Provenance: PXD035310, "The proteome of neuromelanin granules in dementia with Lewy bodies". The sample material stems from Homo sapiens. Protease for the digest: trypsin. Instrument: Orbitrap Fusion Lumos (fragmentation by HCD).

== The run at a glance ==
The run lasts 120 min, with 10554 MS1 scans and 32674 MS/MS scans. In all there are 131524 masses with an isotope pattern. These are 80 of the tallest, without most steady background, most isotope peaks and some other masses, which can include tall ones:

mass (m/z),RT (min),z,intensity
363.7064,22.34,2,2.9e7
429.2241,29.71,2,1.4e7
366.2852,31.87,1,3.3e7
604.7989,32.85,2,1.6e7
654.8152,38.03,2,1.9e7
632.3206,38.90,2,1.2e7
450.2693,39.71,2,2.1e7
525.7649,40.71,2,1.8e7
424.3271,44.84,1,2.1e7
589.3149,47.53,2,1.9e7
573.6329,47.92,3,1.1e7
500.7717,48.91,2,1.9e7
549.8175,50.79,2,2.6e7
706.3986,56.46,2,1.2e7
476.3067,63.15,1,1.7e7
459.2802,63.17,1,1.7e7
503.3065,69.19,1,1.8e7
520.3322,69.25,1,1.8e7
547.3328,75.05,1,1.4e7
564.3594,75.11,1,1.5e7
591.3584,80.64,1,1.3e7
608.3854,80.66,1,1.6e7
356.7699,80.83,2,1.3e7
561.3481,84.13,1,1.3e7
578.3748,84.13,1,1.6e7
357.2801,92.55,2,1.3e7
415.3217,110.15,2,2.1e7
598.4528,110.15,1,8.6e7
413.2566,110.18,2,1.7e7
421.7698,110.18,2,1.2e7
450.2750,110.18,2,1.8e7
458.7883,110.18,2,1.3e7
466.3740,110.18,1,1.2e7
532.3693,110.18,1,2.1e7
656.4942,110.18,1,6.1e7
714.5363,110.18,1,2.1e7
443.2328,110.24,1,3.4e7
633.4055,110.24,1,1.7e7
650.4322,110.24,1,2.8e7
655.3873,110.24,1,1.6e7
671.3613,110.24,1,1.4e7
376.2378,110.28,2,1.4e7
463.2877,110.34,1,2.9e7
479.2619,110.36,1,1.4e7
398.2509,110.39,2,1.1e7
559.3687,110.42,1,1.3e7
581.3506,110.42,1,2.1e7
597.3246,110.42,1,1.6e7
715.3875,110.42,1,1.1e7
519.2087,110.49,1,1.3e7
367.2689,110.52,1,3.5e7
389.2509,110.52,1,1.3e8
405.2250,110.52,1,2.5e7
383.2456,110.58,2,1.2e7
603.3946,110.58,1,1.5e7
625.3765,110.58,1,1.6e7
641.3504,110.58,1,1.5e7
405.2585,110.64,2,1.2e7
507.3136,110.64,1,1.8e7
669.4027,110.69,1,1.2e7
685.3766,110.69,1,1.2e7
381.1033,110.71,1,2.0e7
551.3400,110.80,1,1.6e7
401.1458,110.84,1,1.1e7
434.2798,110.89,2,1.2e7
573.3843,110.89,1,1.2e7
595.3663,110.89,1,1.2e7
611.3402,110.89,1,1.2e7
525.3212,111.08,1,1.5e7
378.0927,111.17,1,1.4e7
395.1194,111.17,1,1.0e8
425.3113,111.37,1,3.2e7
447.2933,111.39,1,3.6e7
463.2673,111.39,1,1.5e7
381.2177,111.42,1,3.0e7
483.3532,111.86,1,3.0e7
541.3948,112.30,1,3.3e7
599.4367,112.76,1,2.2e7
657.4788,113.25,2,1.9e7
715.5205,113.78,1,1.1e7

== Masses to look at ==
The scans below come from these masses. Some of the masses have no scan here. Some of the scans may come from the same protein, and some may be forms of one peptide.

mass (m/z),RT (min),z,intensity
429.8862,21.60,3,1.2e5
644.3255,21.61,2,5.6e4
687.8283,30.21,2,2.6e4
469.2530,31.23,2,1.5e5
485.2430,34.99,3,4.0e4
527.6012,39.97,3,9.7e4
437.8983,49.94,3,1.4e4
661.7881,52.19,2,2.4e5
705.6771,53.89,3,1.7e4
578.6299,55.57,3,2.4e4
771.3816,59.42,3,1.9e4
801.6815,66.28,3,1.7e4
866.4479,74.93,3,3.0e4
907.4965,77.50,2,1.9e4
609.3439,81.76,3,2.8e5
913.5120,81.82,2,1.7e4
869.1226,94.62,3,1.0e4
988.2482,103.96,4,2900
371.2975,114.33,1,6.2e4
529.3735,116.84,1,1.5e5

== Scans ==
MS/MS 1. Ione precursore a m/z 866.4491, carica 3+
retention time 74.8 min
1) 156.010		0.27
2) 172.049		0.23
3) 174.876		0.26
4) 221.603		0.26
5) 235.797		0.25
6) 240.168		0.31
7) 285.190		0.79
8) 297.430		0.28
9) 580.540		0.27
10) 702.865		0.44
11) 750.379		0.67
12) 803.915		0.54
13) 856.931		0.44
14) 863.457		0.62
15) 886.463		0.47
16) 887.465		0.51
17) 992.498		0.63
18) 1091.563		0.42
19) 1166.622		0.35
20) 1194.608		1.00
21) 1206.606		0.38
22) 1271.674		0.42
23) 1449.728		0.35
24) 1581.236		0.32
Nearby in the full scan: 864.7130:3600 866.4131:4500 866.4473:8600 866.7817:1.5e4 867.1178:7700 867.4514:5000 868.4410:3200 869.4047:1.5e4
Assignment: [Carbamidomethyl]-VKPVFEEPPNPTNVEISLQQM[Oxidation]K
Estimated probability: 25%
Runners-up: VK[Carbamidomethyl]PVFEEPPNPTNVEISLQQM[Oxidation]K, probability 10%; other, probability 65%
The doubt is over which residue is modified.
Protein: Tropomodulin-2 (TMOD2, Q9NZR1), if the peptide is right
Identified fragments (best match): 285.190 b2; 750.379 y6; 863.457 y7; 886.463 b7; 887.465 b7 iso1; 992.498 y8; 1091.563 y9; 1194.608 b10

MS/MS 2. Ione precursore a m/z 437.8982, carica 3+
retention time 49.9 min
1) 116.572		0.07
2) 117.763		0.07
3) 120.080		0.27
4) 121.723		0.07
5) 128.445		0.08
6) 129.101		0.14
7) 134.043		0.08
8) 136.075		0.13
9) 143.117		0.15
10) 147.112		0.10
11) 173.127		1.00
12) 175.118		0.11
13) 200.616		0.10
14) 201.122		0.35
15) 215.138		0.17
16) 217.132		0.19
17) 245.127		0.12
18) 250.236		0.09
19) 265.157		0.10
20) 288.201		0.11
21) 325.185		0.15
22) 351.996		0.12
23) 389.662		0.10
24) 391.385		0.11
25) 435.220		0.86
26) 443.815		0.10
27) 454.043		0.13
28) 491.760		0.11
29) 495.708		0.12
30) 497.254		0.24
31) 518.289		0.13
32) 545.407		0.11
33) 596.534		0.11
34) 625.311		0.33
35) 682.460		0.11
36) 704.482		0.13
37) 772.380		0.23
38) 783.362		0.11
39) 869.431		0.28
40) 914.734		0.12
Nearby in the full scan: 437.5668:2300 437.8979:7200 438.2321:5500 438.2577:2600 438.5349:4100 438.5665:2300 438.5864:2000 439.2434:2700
Assignment: SLELPFQGAH[Carbamidomethyl]R
Estimated probability: 70%
Runners-up: other, probability 30%
Protein: Myelin-associated glycoprotein (MAG, P20916), if the peptide is right
Identified fragments: 120.080 immonium F; 173.127 a2; 175.118 y1; 201.122 b2; 217.132 int PF-CO; 245.127 int PF; 435.220 y7++; 491.760 y8++; 497.254 y4; 625.311 y5; 772.380 y6; 869.431 y7

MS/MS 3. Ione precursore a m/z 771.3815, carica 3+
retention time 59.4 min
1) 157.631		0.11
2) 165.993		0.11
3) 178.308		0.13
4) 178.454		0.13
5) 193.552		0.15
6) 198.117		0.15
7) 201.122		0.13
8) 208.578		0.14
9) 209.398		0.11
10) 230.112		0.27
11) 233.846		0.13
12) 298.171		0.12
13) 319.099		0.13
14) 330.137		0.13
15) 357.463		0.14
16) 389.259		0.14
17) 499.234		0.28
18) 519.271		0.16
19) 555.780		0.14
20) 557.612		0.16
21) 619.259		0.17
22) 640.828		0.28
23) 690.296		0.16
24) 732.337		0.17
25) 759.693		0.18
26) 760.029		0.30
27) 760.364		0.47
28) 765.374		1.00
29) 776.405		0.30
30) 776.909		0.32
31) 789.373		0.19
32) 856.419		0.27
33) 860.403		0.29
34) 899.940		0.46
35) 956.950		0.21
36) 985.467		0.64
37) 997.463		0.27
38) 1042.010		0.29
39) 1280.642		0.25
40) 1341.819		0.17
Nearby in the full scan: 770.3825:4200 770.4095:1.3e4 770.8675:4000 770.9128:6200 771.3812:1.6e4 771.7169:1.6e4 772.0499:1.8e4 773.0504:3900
Assignment: not identified

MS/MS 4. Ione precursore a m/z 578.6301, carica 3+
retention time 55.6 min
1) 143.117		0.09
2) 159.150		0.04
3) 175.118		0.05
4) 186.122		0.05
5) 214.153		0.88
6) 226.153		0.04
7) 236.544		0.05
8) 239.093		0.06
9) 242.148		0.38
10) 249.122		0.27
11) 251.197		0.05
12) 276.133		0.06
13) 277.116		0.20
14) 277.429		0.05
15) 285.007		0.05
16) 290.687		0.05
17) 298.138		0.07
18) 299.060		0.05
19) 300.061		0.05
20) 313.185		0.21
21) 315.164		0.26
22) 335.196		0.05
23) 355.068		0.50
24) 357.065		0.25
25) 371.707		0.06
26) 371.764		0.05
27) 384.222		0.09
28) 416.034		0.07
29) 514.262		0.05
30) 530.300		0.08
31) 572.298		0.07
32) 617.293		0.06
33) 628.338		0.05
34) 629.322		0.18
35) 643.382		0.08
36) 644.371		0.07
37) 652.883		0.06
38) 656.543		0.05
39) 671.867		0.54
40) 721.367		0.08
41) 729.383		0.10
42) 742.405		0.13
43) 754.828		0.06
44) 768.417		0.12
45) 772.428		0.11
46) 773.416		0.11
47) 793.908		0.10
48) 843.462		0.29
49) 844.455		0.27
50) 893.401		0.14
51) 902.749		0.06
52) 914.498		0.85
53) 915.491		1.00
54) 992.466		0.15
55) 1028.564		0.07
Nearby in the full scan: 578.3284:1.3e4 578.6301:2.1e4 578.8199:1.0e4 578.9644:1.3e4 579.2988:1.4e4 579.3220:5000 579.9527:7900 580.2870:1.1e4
Assignment: FEDPKFEVIEK[Carbamidomethyl]PQA
Estimated probability: 45%
Runners-up: FEDPKFEVIE[Carbamidomethyl]KPQA, probability 30%; other, probability 25%
The doubt is over which residue is modified.
Protein: ATP synthase peripheral stalk subunit F6, mitochondrial (ATP5PF, P18859), if the peptide is right
Identified fragments (best match): 249.122 a2; 277.116 b2; 298.138 y3-NH3; 315.164 y3; 371.707 y6++; 617.293 b5; 629.322 y5; 671.867 y11++; 729.383 y12++; 742.405 y6; 793.908 y13++; 893.401 b7; 992.466 b8

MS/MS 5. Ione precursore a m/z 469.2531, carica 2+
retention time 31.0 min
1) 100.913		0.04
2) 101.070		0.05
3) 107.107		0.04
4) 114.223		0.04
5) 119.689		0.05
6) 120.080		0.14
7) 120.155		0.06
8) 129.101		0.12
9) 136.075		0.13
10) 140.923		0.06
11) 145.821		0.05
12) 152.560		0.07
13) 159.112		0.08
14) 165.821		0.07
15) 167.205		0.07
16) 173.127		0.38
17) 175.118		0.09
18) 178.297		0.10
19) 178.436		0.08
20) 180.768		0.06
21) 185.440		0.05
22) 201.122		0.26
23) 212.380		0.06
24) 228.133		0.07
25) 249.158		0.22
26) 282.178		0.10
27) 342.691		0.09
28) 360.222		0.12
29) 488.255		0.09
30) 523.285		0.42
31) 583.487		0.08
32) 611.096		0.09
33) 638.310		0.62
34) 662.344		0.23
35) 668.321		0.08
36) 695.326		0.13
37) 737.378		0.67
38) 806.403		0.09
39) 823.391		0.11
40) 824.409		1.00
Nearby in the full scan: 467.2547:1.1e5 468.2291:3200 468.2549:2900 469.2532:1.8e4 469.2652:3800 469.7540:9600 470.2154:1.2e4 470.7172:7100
Assignment: LSVDYGK[Formyl]K
Estimated probability: 75%
Runners-up: LSVDYGKK[Formyl], probability 10%
The doubt is over which residue is modified.
Protein: Tubulin alpha-1A chain (TUBA1A, Q71U36) (or a close relative)
Identified fragments (best match): 129.101 y1-H2O; 136.075 immonium Y; 173.127 a2; 201.122 b2; 282.178 b3-H2O; 360.222 y3; 523.285 y4; 638.310 y5; 737.378 y6; 806.403 y7-H2O; 824.409 y7

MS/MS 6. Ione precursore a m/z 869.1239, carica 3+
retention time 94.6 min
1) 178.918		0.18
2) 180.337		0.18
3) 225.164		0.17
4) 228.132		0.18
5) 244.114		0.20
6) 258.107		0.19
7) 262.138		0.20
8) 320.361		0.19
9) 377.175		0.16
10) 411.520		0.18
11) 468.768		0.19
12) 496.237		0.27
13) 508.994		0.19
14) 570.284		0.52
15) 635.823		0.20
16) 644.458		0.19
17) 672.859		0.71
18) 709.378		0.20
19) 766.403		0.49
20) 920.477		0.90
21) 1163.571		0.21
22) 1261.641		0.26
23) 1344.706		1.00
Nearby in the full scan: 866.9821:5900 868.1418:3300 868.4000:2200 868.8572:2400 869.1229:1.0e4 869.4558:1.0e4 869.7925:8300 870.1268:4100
Assignment: EQLQAPVPPDSVPSLQNM[Oxidation]GLLLDK
Estimated probability: 60%
Runners-up: other, probability 40%
Protein: Pre-B-cell leukemia transcription factor-interacting protein 1 (PBXIP1, Q96AQ6), if the peptide is right
Identified fragments: 258.107 b2; 262.138 y2; 496.237 int PPDSV; 570.284 b5; 672.859 y12++; 766.403 b7; 920.477 y17++; 1261.641 b12; 1344.706 y12

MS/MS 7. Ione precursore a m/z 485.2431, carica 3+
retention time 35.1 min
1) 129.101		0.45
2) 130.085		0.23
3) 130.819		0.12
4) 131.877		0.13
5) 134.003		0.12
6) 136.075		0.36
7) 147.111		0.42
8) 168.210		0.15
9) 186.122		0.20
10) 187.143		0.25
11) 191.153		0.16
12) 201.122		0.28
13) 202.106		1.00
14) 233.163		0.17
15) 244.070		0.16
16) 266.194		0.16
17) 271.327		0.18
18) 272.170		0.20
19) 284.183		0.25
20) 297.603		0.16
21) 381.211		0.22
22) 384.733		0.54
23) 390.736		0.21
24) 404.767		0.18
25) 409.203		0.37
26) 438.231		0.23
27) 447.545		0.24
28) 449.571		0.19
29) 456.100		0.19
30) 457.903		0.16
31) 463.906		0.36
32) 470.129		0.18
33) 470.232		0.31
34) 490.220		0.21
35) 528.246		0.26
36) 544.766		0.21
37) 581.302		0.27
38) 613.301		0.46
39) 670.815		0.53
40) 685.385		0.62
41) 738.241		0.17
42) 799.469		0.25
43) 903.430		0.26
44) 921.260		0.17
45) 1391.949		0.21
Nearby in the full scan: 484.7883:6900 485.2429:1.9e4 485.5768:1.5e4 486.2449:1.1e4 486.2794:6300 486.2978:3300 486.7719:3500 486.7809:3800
Assignment: LDH[Carbamidomethyl]KFDLM[Oxidation]YAK
Estimated probability: 40%
Runners-up: LDHK[Carbamidomethyl]FDLM[Oxidation]YAK, probability 30%; other, probability 30%
The doubt is over which residue is modified.
Protein: Tubulin alpha-1A chain (TUBA1A, Q71U36) (or a close relative), if the peptide is right
Identified fragments (best match): 129.101 y1-H2O; 130.085 y1-NH3; 136.075 immonium Y; 147.111 y1; 201.122 a2; 381.211 y3; 409.203 y9+++; 447.545 y10+++; 463.906 prec-CH4SO+++; 528.246 y4; 581.302 y9-CH4SO++; 613.301 y9++; 670.815 y10++; 903.430 y7

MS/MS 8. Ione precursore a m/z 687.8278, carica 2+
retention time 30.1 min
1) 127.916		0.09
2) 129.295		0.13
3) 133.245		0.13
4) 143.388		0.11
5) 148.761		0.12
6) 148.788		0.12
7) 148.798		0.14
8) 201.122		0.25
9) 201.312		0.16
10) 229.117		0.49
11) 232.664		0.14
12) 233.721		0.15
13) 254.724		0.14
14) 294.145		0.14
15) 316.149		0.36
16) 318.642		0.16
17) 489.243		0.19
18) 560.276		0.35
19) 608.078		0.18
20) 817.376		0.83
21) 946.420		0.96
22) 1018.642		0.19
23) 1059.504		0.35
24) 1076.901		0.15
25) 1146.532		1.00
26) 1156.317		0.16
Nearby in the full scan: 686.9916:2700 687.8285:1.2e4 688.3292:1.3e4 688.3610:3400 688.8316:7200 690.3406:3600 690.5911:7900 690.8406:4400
Assignment: VESLEQEAANER
Estimated probability: 99%
Protein: Amyloid-beta precursor protein (APP, P05067)
Identified fragments: 201.122 a2; 229.117 b2; 316.149 b3; 489.243 y4; 560.276 y5; 817.376 y7; 946.420 y8; 1059.504 y9; 1146.532 y10

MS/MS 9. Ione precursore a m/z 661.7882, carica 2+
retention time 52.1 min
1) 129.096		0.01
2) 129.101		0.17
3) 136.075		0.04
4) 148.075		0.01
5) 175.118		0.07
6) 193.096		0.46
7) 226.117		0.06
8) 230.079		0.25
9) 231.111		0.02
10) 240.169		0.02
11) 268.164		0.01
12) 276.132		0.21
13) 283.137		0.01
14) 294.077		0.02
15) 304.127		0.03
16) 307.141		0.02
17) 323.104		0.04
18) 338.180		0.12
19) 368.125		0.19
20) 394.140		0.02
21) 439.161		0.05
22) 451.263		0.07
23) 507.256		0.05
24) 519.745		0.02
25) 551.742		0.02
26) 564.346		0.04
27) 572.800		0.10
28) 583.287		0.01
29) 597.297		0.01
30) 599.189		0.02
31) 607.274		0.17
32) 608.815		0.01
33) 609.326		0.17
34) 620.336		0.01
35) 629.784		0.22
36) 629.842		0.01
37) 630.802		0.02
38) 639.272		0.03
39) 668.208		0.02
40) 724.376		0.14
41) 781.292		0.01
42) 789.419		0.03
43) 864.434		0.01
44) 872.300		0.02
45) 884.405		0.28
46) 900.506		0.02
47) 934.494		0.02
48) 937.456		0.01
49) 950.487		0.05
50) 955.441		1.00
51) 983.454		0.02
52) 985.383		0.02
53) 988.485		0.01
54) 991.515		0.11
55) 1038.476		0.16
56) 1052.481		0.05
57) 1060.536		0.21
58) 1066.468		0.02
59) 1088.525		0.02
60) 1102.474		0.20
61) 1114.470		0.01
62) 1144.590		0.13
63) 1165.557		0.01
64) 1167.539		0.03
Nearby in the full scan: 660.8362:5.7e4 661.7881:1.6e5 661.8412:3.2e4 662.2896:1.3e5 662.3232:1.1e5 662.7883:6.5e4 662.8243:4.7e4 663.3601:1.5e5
Assignment: [Carbamidomethyl]-YM[Oxidation]AC[Carbamidomethyl]C[Carbamidomethyl]LLYR
Estimated probability: 85%
Runners-up: other, probability 15%
Protein: Tubulin alpha-1A chain (TUBA1A, Q71U36) (or a close relative)
Identified fragments: 136.075 immonium Y; 175.118 y1; 193.096 a1; 304.127 b2-CH4SO; 338.180 y2; 368.125 b2; 439.161 b3; 451.263 y3; 519.745 y8-CH4SO++; 551.742 y8++; 564.346 y4; 599.189 b4; 629.784 prec-CH4SO++; 724.376 y5; 872.300 b6; 884.405 y6; 955.441 y7; 985.383 b7; 1038.476 y8-CH4SO; 1102.474 y8

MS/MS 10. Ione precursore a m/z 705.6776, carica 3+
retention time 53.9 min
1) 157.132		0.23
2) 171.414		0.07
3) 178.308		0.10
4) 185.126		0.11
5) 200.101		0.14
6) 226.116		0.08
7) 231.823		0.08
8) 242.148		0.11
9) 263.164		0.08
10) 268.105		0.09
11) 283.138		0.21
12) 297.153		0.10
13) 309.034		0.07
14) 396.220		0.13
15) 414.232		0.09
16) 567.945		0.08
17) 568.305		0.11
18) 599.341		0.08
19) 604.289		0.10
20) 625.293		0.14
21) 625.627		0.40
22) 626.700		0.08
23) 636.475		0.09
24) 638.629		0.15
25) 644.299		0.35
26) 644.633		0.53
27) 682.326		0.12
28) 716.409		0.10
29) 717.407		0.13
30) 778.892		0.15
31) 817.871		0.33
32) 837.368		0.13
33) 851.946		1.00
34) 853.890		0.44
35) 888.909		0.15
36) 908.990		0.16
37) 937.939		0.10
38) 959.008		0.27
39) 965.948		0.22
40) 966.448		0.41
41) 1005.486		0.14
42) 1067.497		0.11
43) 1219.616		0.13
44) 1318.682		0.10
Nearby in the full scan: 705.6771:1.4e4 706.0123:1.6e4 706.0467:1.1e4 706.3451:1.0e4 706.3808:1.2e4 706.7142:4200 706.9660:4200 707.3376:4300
Assignment: ALGPAATM[Oxidation]AVELHYEEGSPR
Estimated probability: 90%
Protein: Phospholipid transfer protein C2CD2L (C2CD2L, O14523)
Identified fragments: 157.132 a2; 185.126 b2; 200.101 y4-NH3++; 242.148 b3; 625.293 y17+++; 644.299 y18+++; 644.633 y18+++ iso1; 817.871 y14++; 837.368 y7; 888.909 y16++; 965.948 y18++; 966.448 y18++ iso1

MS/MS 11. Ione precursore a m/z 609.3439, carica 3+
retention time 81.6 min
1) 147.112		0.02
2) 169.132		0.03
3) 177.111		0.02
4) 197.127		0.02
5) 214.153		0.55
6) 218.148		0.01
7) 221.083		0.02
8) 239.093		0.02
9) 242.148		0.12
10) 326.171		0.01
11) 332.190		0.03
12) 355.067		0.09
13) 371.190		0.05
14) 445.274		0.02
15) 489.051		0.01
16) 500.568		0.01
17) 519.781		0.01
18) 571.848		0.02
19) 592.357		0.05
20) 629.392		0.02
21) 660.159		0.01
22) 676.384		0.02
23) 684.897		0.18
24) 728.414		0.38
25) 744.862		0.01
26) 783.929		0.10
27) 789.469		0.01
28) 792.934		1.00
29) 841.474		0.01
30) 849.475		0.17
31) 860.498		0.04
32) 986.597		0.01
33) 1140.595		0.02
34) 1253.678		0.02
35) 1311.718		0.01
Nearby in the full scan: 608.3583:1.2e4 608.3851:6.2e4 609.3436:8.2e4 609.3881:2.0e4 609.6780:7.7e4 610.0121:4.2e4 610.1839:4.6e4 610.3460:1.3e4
Assignment: AAVEINVAVLHSYQLAK
Estimated probability: 90%
Protein: Nitric oxide synthase 3 (NOS3, P29474)
Identified fragments: 147.112 y1; 214.153 a3; 218.148 y2; 242.148 b3; 371.190 b4; 728.414 y13++; 783.929 y14-H2O++; 792.934 y14++; 849.475 b9-H2O

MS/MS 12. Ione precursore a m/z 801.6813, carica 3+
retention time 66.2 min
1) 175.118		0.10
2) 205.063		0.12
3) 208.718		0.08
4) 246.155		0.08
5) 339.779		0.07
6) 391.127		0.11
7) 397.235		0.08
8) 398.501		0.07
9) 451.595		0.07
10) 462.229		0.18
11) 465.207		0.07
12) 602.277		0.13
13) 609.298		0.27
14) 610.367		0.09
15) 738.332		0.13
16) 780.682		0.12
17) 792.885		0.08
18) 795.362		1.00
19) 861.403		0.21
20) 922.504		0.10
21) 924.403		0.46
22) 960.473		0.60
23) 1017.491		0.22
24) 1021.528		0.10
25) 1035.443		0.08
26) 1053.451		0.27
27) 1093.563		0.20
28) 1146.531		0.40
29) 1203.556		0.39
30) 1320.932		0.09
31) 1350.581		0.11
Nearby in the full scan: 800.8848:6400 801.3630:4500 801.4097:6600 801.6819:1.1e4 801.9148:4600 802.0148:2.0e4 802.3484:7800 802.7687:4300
Assignment: AFVH[Carbamidomethyl]WYVGEGM[Oxidation]EEGEFSEAR
Estimated probability: 30%
Runners-up: [Carbamidomethyl]-AFVHWYVGEGM[Oxidation]EEGEFSEAR, probability 30%; other, probability 40%
The doubt is over which residue is modified.
Protein: Tubulin alpha-1A chain (TUBA1A, Q71U36) (or a close relative), if the peptide is right
Identified fragments (best match): 175.118 y1; 205.063 int GM[Oxidation]; 246.155 y2; 391.127 int GEGM[Oxidation]; 462.229 y4; 602.277 b10++; 609.298 y5; 738.332 y6; 795.362 y7; 861.403 b6; 924.403 y8; 960.473 b7; 1017.491 b8; 1035.443 y9-H2O; 1053.451 y9; 1146.531 b9; 1203.556 b10; 1350.581 b11

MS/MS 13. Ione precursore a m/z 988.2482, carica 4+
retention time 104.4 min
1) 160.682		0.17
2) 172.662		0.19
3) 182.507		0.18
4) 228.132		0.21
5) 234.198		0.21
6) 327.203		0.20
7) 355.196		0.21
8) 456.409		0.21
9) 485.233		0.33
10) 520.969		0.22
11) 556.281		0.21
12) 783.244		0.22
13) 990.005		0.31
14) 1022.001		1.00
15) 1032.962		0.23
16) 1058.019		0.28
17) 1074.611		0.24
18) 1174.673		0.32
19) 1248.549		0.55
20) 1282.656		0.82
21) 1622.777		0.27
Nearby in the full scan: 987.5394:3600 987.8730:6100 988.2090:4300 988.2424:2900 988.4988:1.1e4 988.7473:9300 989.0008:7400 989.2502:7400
Assignment: [Carbamidomethyl]-VAEQVGIDKGDIPDLTQAPSSLM[Oxidation]ETLEQHLNTLEGK
Estimated probability: 30%
Runners-up: other, probability 70%
Protein: Clathrin coat assembly protein AP180 (SNAP91, O60641), if the peptide is right
Identified fragments: 228.132 b2; 485.233 b4; 990.005 y18-CH4SO++; 1022.001 y18++; 1282.656 b12

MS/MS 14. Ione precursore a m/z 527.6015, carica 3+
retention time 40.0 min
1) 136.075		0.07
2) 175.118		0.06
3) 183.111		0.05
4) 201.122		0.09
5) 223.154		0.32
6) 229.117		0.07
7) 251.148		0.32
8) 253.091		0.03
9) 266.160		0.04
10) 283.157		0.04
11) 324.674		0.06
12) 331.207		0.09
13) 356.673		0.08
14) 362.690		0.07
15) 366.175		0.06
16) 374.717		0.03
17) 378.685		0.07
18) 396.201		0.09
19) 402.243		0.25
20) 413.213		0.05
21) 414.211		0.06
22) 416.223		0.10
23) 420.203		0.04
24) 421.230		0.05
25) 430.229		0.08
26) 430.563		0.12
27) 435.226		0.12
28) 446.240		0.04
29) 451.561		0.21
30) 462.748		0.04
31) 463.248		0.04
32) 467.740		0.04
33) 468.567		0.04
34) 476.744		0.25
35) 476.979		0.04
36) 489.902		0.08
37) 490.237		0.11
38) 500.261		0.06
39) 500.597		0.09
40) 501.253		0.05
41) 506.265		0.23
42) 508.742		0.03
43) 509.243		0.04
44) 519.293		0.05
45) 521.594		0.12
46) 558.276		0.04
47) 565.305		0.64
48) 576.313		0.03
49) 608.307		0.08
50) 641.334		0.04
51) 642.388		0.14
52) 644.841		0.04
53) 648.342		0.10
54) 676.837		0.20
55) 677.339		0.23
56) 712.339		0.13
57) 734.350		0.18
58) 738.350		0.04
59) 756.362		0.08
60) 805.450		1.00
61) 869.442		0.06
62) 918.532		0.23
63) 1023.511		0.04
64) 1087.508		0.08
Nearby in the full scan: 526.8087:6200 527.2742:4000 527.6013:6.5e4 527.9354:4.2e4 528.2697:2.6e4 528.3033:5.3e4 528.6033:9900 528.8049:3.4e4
Assignment: LDHKFDLM[Oxidation]YAK[Formyl]R
Estimated probability: 90%
Protein: Tubulin alpha-1A chain (TUBA1A, Q71U36) (or a close relative)
Identified fragments: 136.075 immonium Y; 175.118 y1; 201.122 a2; 229.117 b2; 283.157 y4++; 324.674 y5-CH4SO++; 331.207 y2; 356.673 y5++; 366.175 b3; 378.685 b6++; 402.243 y3; 413.213 y6++; 435.226 b7++; 451.561 y10+++; 489.902 y11+++; 490.237 y11+++ iso1; 506.265 prec-CH4SO+++; 508.742 b8++; 509.243 b8++ iso1; 521.594 prec-H2O+++; 565.305 y4; 576.313 y9-CH4SO++; 608.307 y9++; 641.334 b5; 644.841 y10-CH4SO++; 648.342 y5-CH4SO; 676.837 y10++; 677.339 y10++ iso1; 712.339 y5; 734.350 y11++; 738.350 b6-H2O; 756.362 b6; 869.442 b7; 1023.511 y8-CH4SO; 1087.508 y8

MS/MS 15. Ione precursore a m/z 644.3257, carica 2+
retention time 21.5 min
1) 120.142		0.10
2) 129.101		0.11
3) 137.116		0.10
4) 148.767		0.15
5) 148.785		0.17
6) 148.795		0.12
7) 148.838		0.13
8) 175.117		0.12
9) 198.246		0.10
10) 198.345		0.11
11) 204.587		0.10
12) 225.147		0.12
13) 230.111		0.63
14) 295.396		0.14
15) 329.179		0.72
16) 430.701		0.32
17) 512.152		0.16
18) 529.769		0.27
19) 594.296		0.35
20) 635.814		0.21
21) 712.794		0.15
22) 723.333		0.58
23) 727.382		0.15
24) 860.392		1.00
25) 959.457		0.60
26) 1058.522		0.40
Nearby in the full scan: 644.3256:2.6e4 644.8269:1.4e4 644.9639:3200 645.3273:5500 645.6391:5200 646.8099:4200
Assignment: TQVVHESFQGR
Estimated probability: 99%
Protein: Myelin-associated glycoprotein (MAG, P20916)
Identified fragments: 175.117 y1; 230.111 b2; 329.179 b3; 430.701 y7++; 529.769 y9++; 594.296 y5; 635.814 prec-NH3++; 723.333 y6; 860.392 y7; 959.457 y8; 1058.522 y9

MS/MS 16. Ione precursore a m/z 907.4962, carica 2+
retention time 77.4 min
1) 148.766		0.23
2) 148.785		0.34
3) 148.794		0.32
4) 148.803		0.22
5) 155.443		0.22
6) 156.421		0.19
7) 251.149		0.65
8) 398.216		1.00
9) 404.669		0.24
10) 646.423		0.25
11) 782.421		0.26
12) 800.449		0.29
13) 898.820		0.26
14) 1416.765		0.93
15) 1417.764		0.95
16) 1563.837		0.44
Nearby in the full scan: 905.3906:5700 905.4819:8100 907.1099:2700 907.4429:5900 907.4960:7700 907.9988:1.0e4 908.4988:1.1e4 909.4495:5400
Assignment: IHFPLATYAPVISAE[Carbamidomethyl]K
Estimated probability: 35%
Runners-up: other, probability 65%
Protein: Tubulin alpha-1A chain (TUBA1A, Q71U36) (or a close relative), if the peptide is right
Identified fragments: 251.149 b2; 398.216 b3; 782.421 y14++; 800.449 y7; 1416.765 y13; 1417.764 y13 iso1; 1563.837 y14

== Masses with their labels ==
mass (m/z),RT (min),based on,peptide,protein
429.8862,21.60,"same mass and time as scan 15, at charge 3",TQVVHESFQGR,MAG
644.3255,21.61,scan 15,TQVVHESFQGR,MAG
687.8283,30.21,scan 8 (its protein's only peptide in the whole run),VESLEQEAANER,APP (rests on one peptide)
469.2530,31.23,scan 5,LSVDYGK[Formyl]K (site uncertain),TUBA1A (or a close relative)
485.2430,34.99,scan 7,LDH[Carbamidomethyl]KFDLM[Oxidation]YAK (only a guess),"TUBA1A (or a close relative), if the peptide is right"
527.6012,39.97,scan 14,LDHKFDLM[Oxidation]YAK[Formyl]R,TUBA1A (or a close relative)
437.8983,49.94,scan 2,SLELPFQGAH[Carbamidomethyl]R (uncertain),"MAG, if the peptide is right"
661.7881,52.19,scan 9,[Carbamidomethyl]-YM[Oxidation]AC[Carbamidomethyl]C[Carbamidomethyl]LLYR,TUBA1A (or a close relative)
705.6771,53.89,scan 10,ALGPAATM[Oxidation]AVELHYEEGSPR,C2CD2L
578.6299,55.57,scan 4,FEDPKFEVIEK[Carbamidomethyl]PQA (only a guess),"ATP5PF, if the peptide is right"
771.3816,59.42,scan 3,no label,-
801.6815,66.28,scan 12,AFVH[Carbamidomethyl]WYVGEGM[Oxidation]EEGEFSEAR (only a guess),"TUBA1A (or a close relative), if the peptide is right"
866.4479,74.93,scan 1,[Carbamidomethyl]-VKPVFEEPPNPTNVEISLQQM[Oxidation]K (only a guess),"TMOD2, if the peptide is right"
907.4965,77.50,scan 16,IHFPLATYAPVISAE[Carbamidomethyl]K (only a guess),"TUBA1A (or a close relative), if the peptide is right"
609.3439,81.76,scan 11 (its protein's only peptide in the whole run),AAVEINVAVLHSYQLAK,NOS3 (rests on one peptide)
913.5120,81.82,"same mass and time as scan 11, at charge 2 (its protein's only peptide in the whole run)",AAVEINVAVLHSYQLAK,NOS3 (rests on one peptide)
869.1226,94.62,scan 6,EQLQAPVPPDSVPSLQNM[Oxidation]GLLLDK (uncertain),"PBXIP1, if the peptide is right"
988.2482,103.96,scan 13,[Carbamidomethyl]-VAEQVGIDKGDIPDLTQAPSSLM[Oxidation]ETLEQHLNTLEGK (only a guess),"SNAP91, if the peptide is right"
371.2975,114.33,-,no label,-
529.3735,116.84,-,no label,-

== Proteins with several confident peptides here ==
- Scans 5, 9 and 14: 3 peptides of Tubulin alpha-1A chain (TUBA1A, Q71U36). These scans cover residues 157-164, 312-320 and 391-402 of its 451 residues. Each could also come from a close relative. Scans 7, 12 and 16 may belong here too.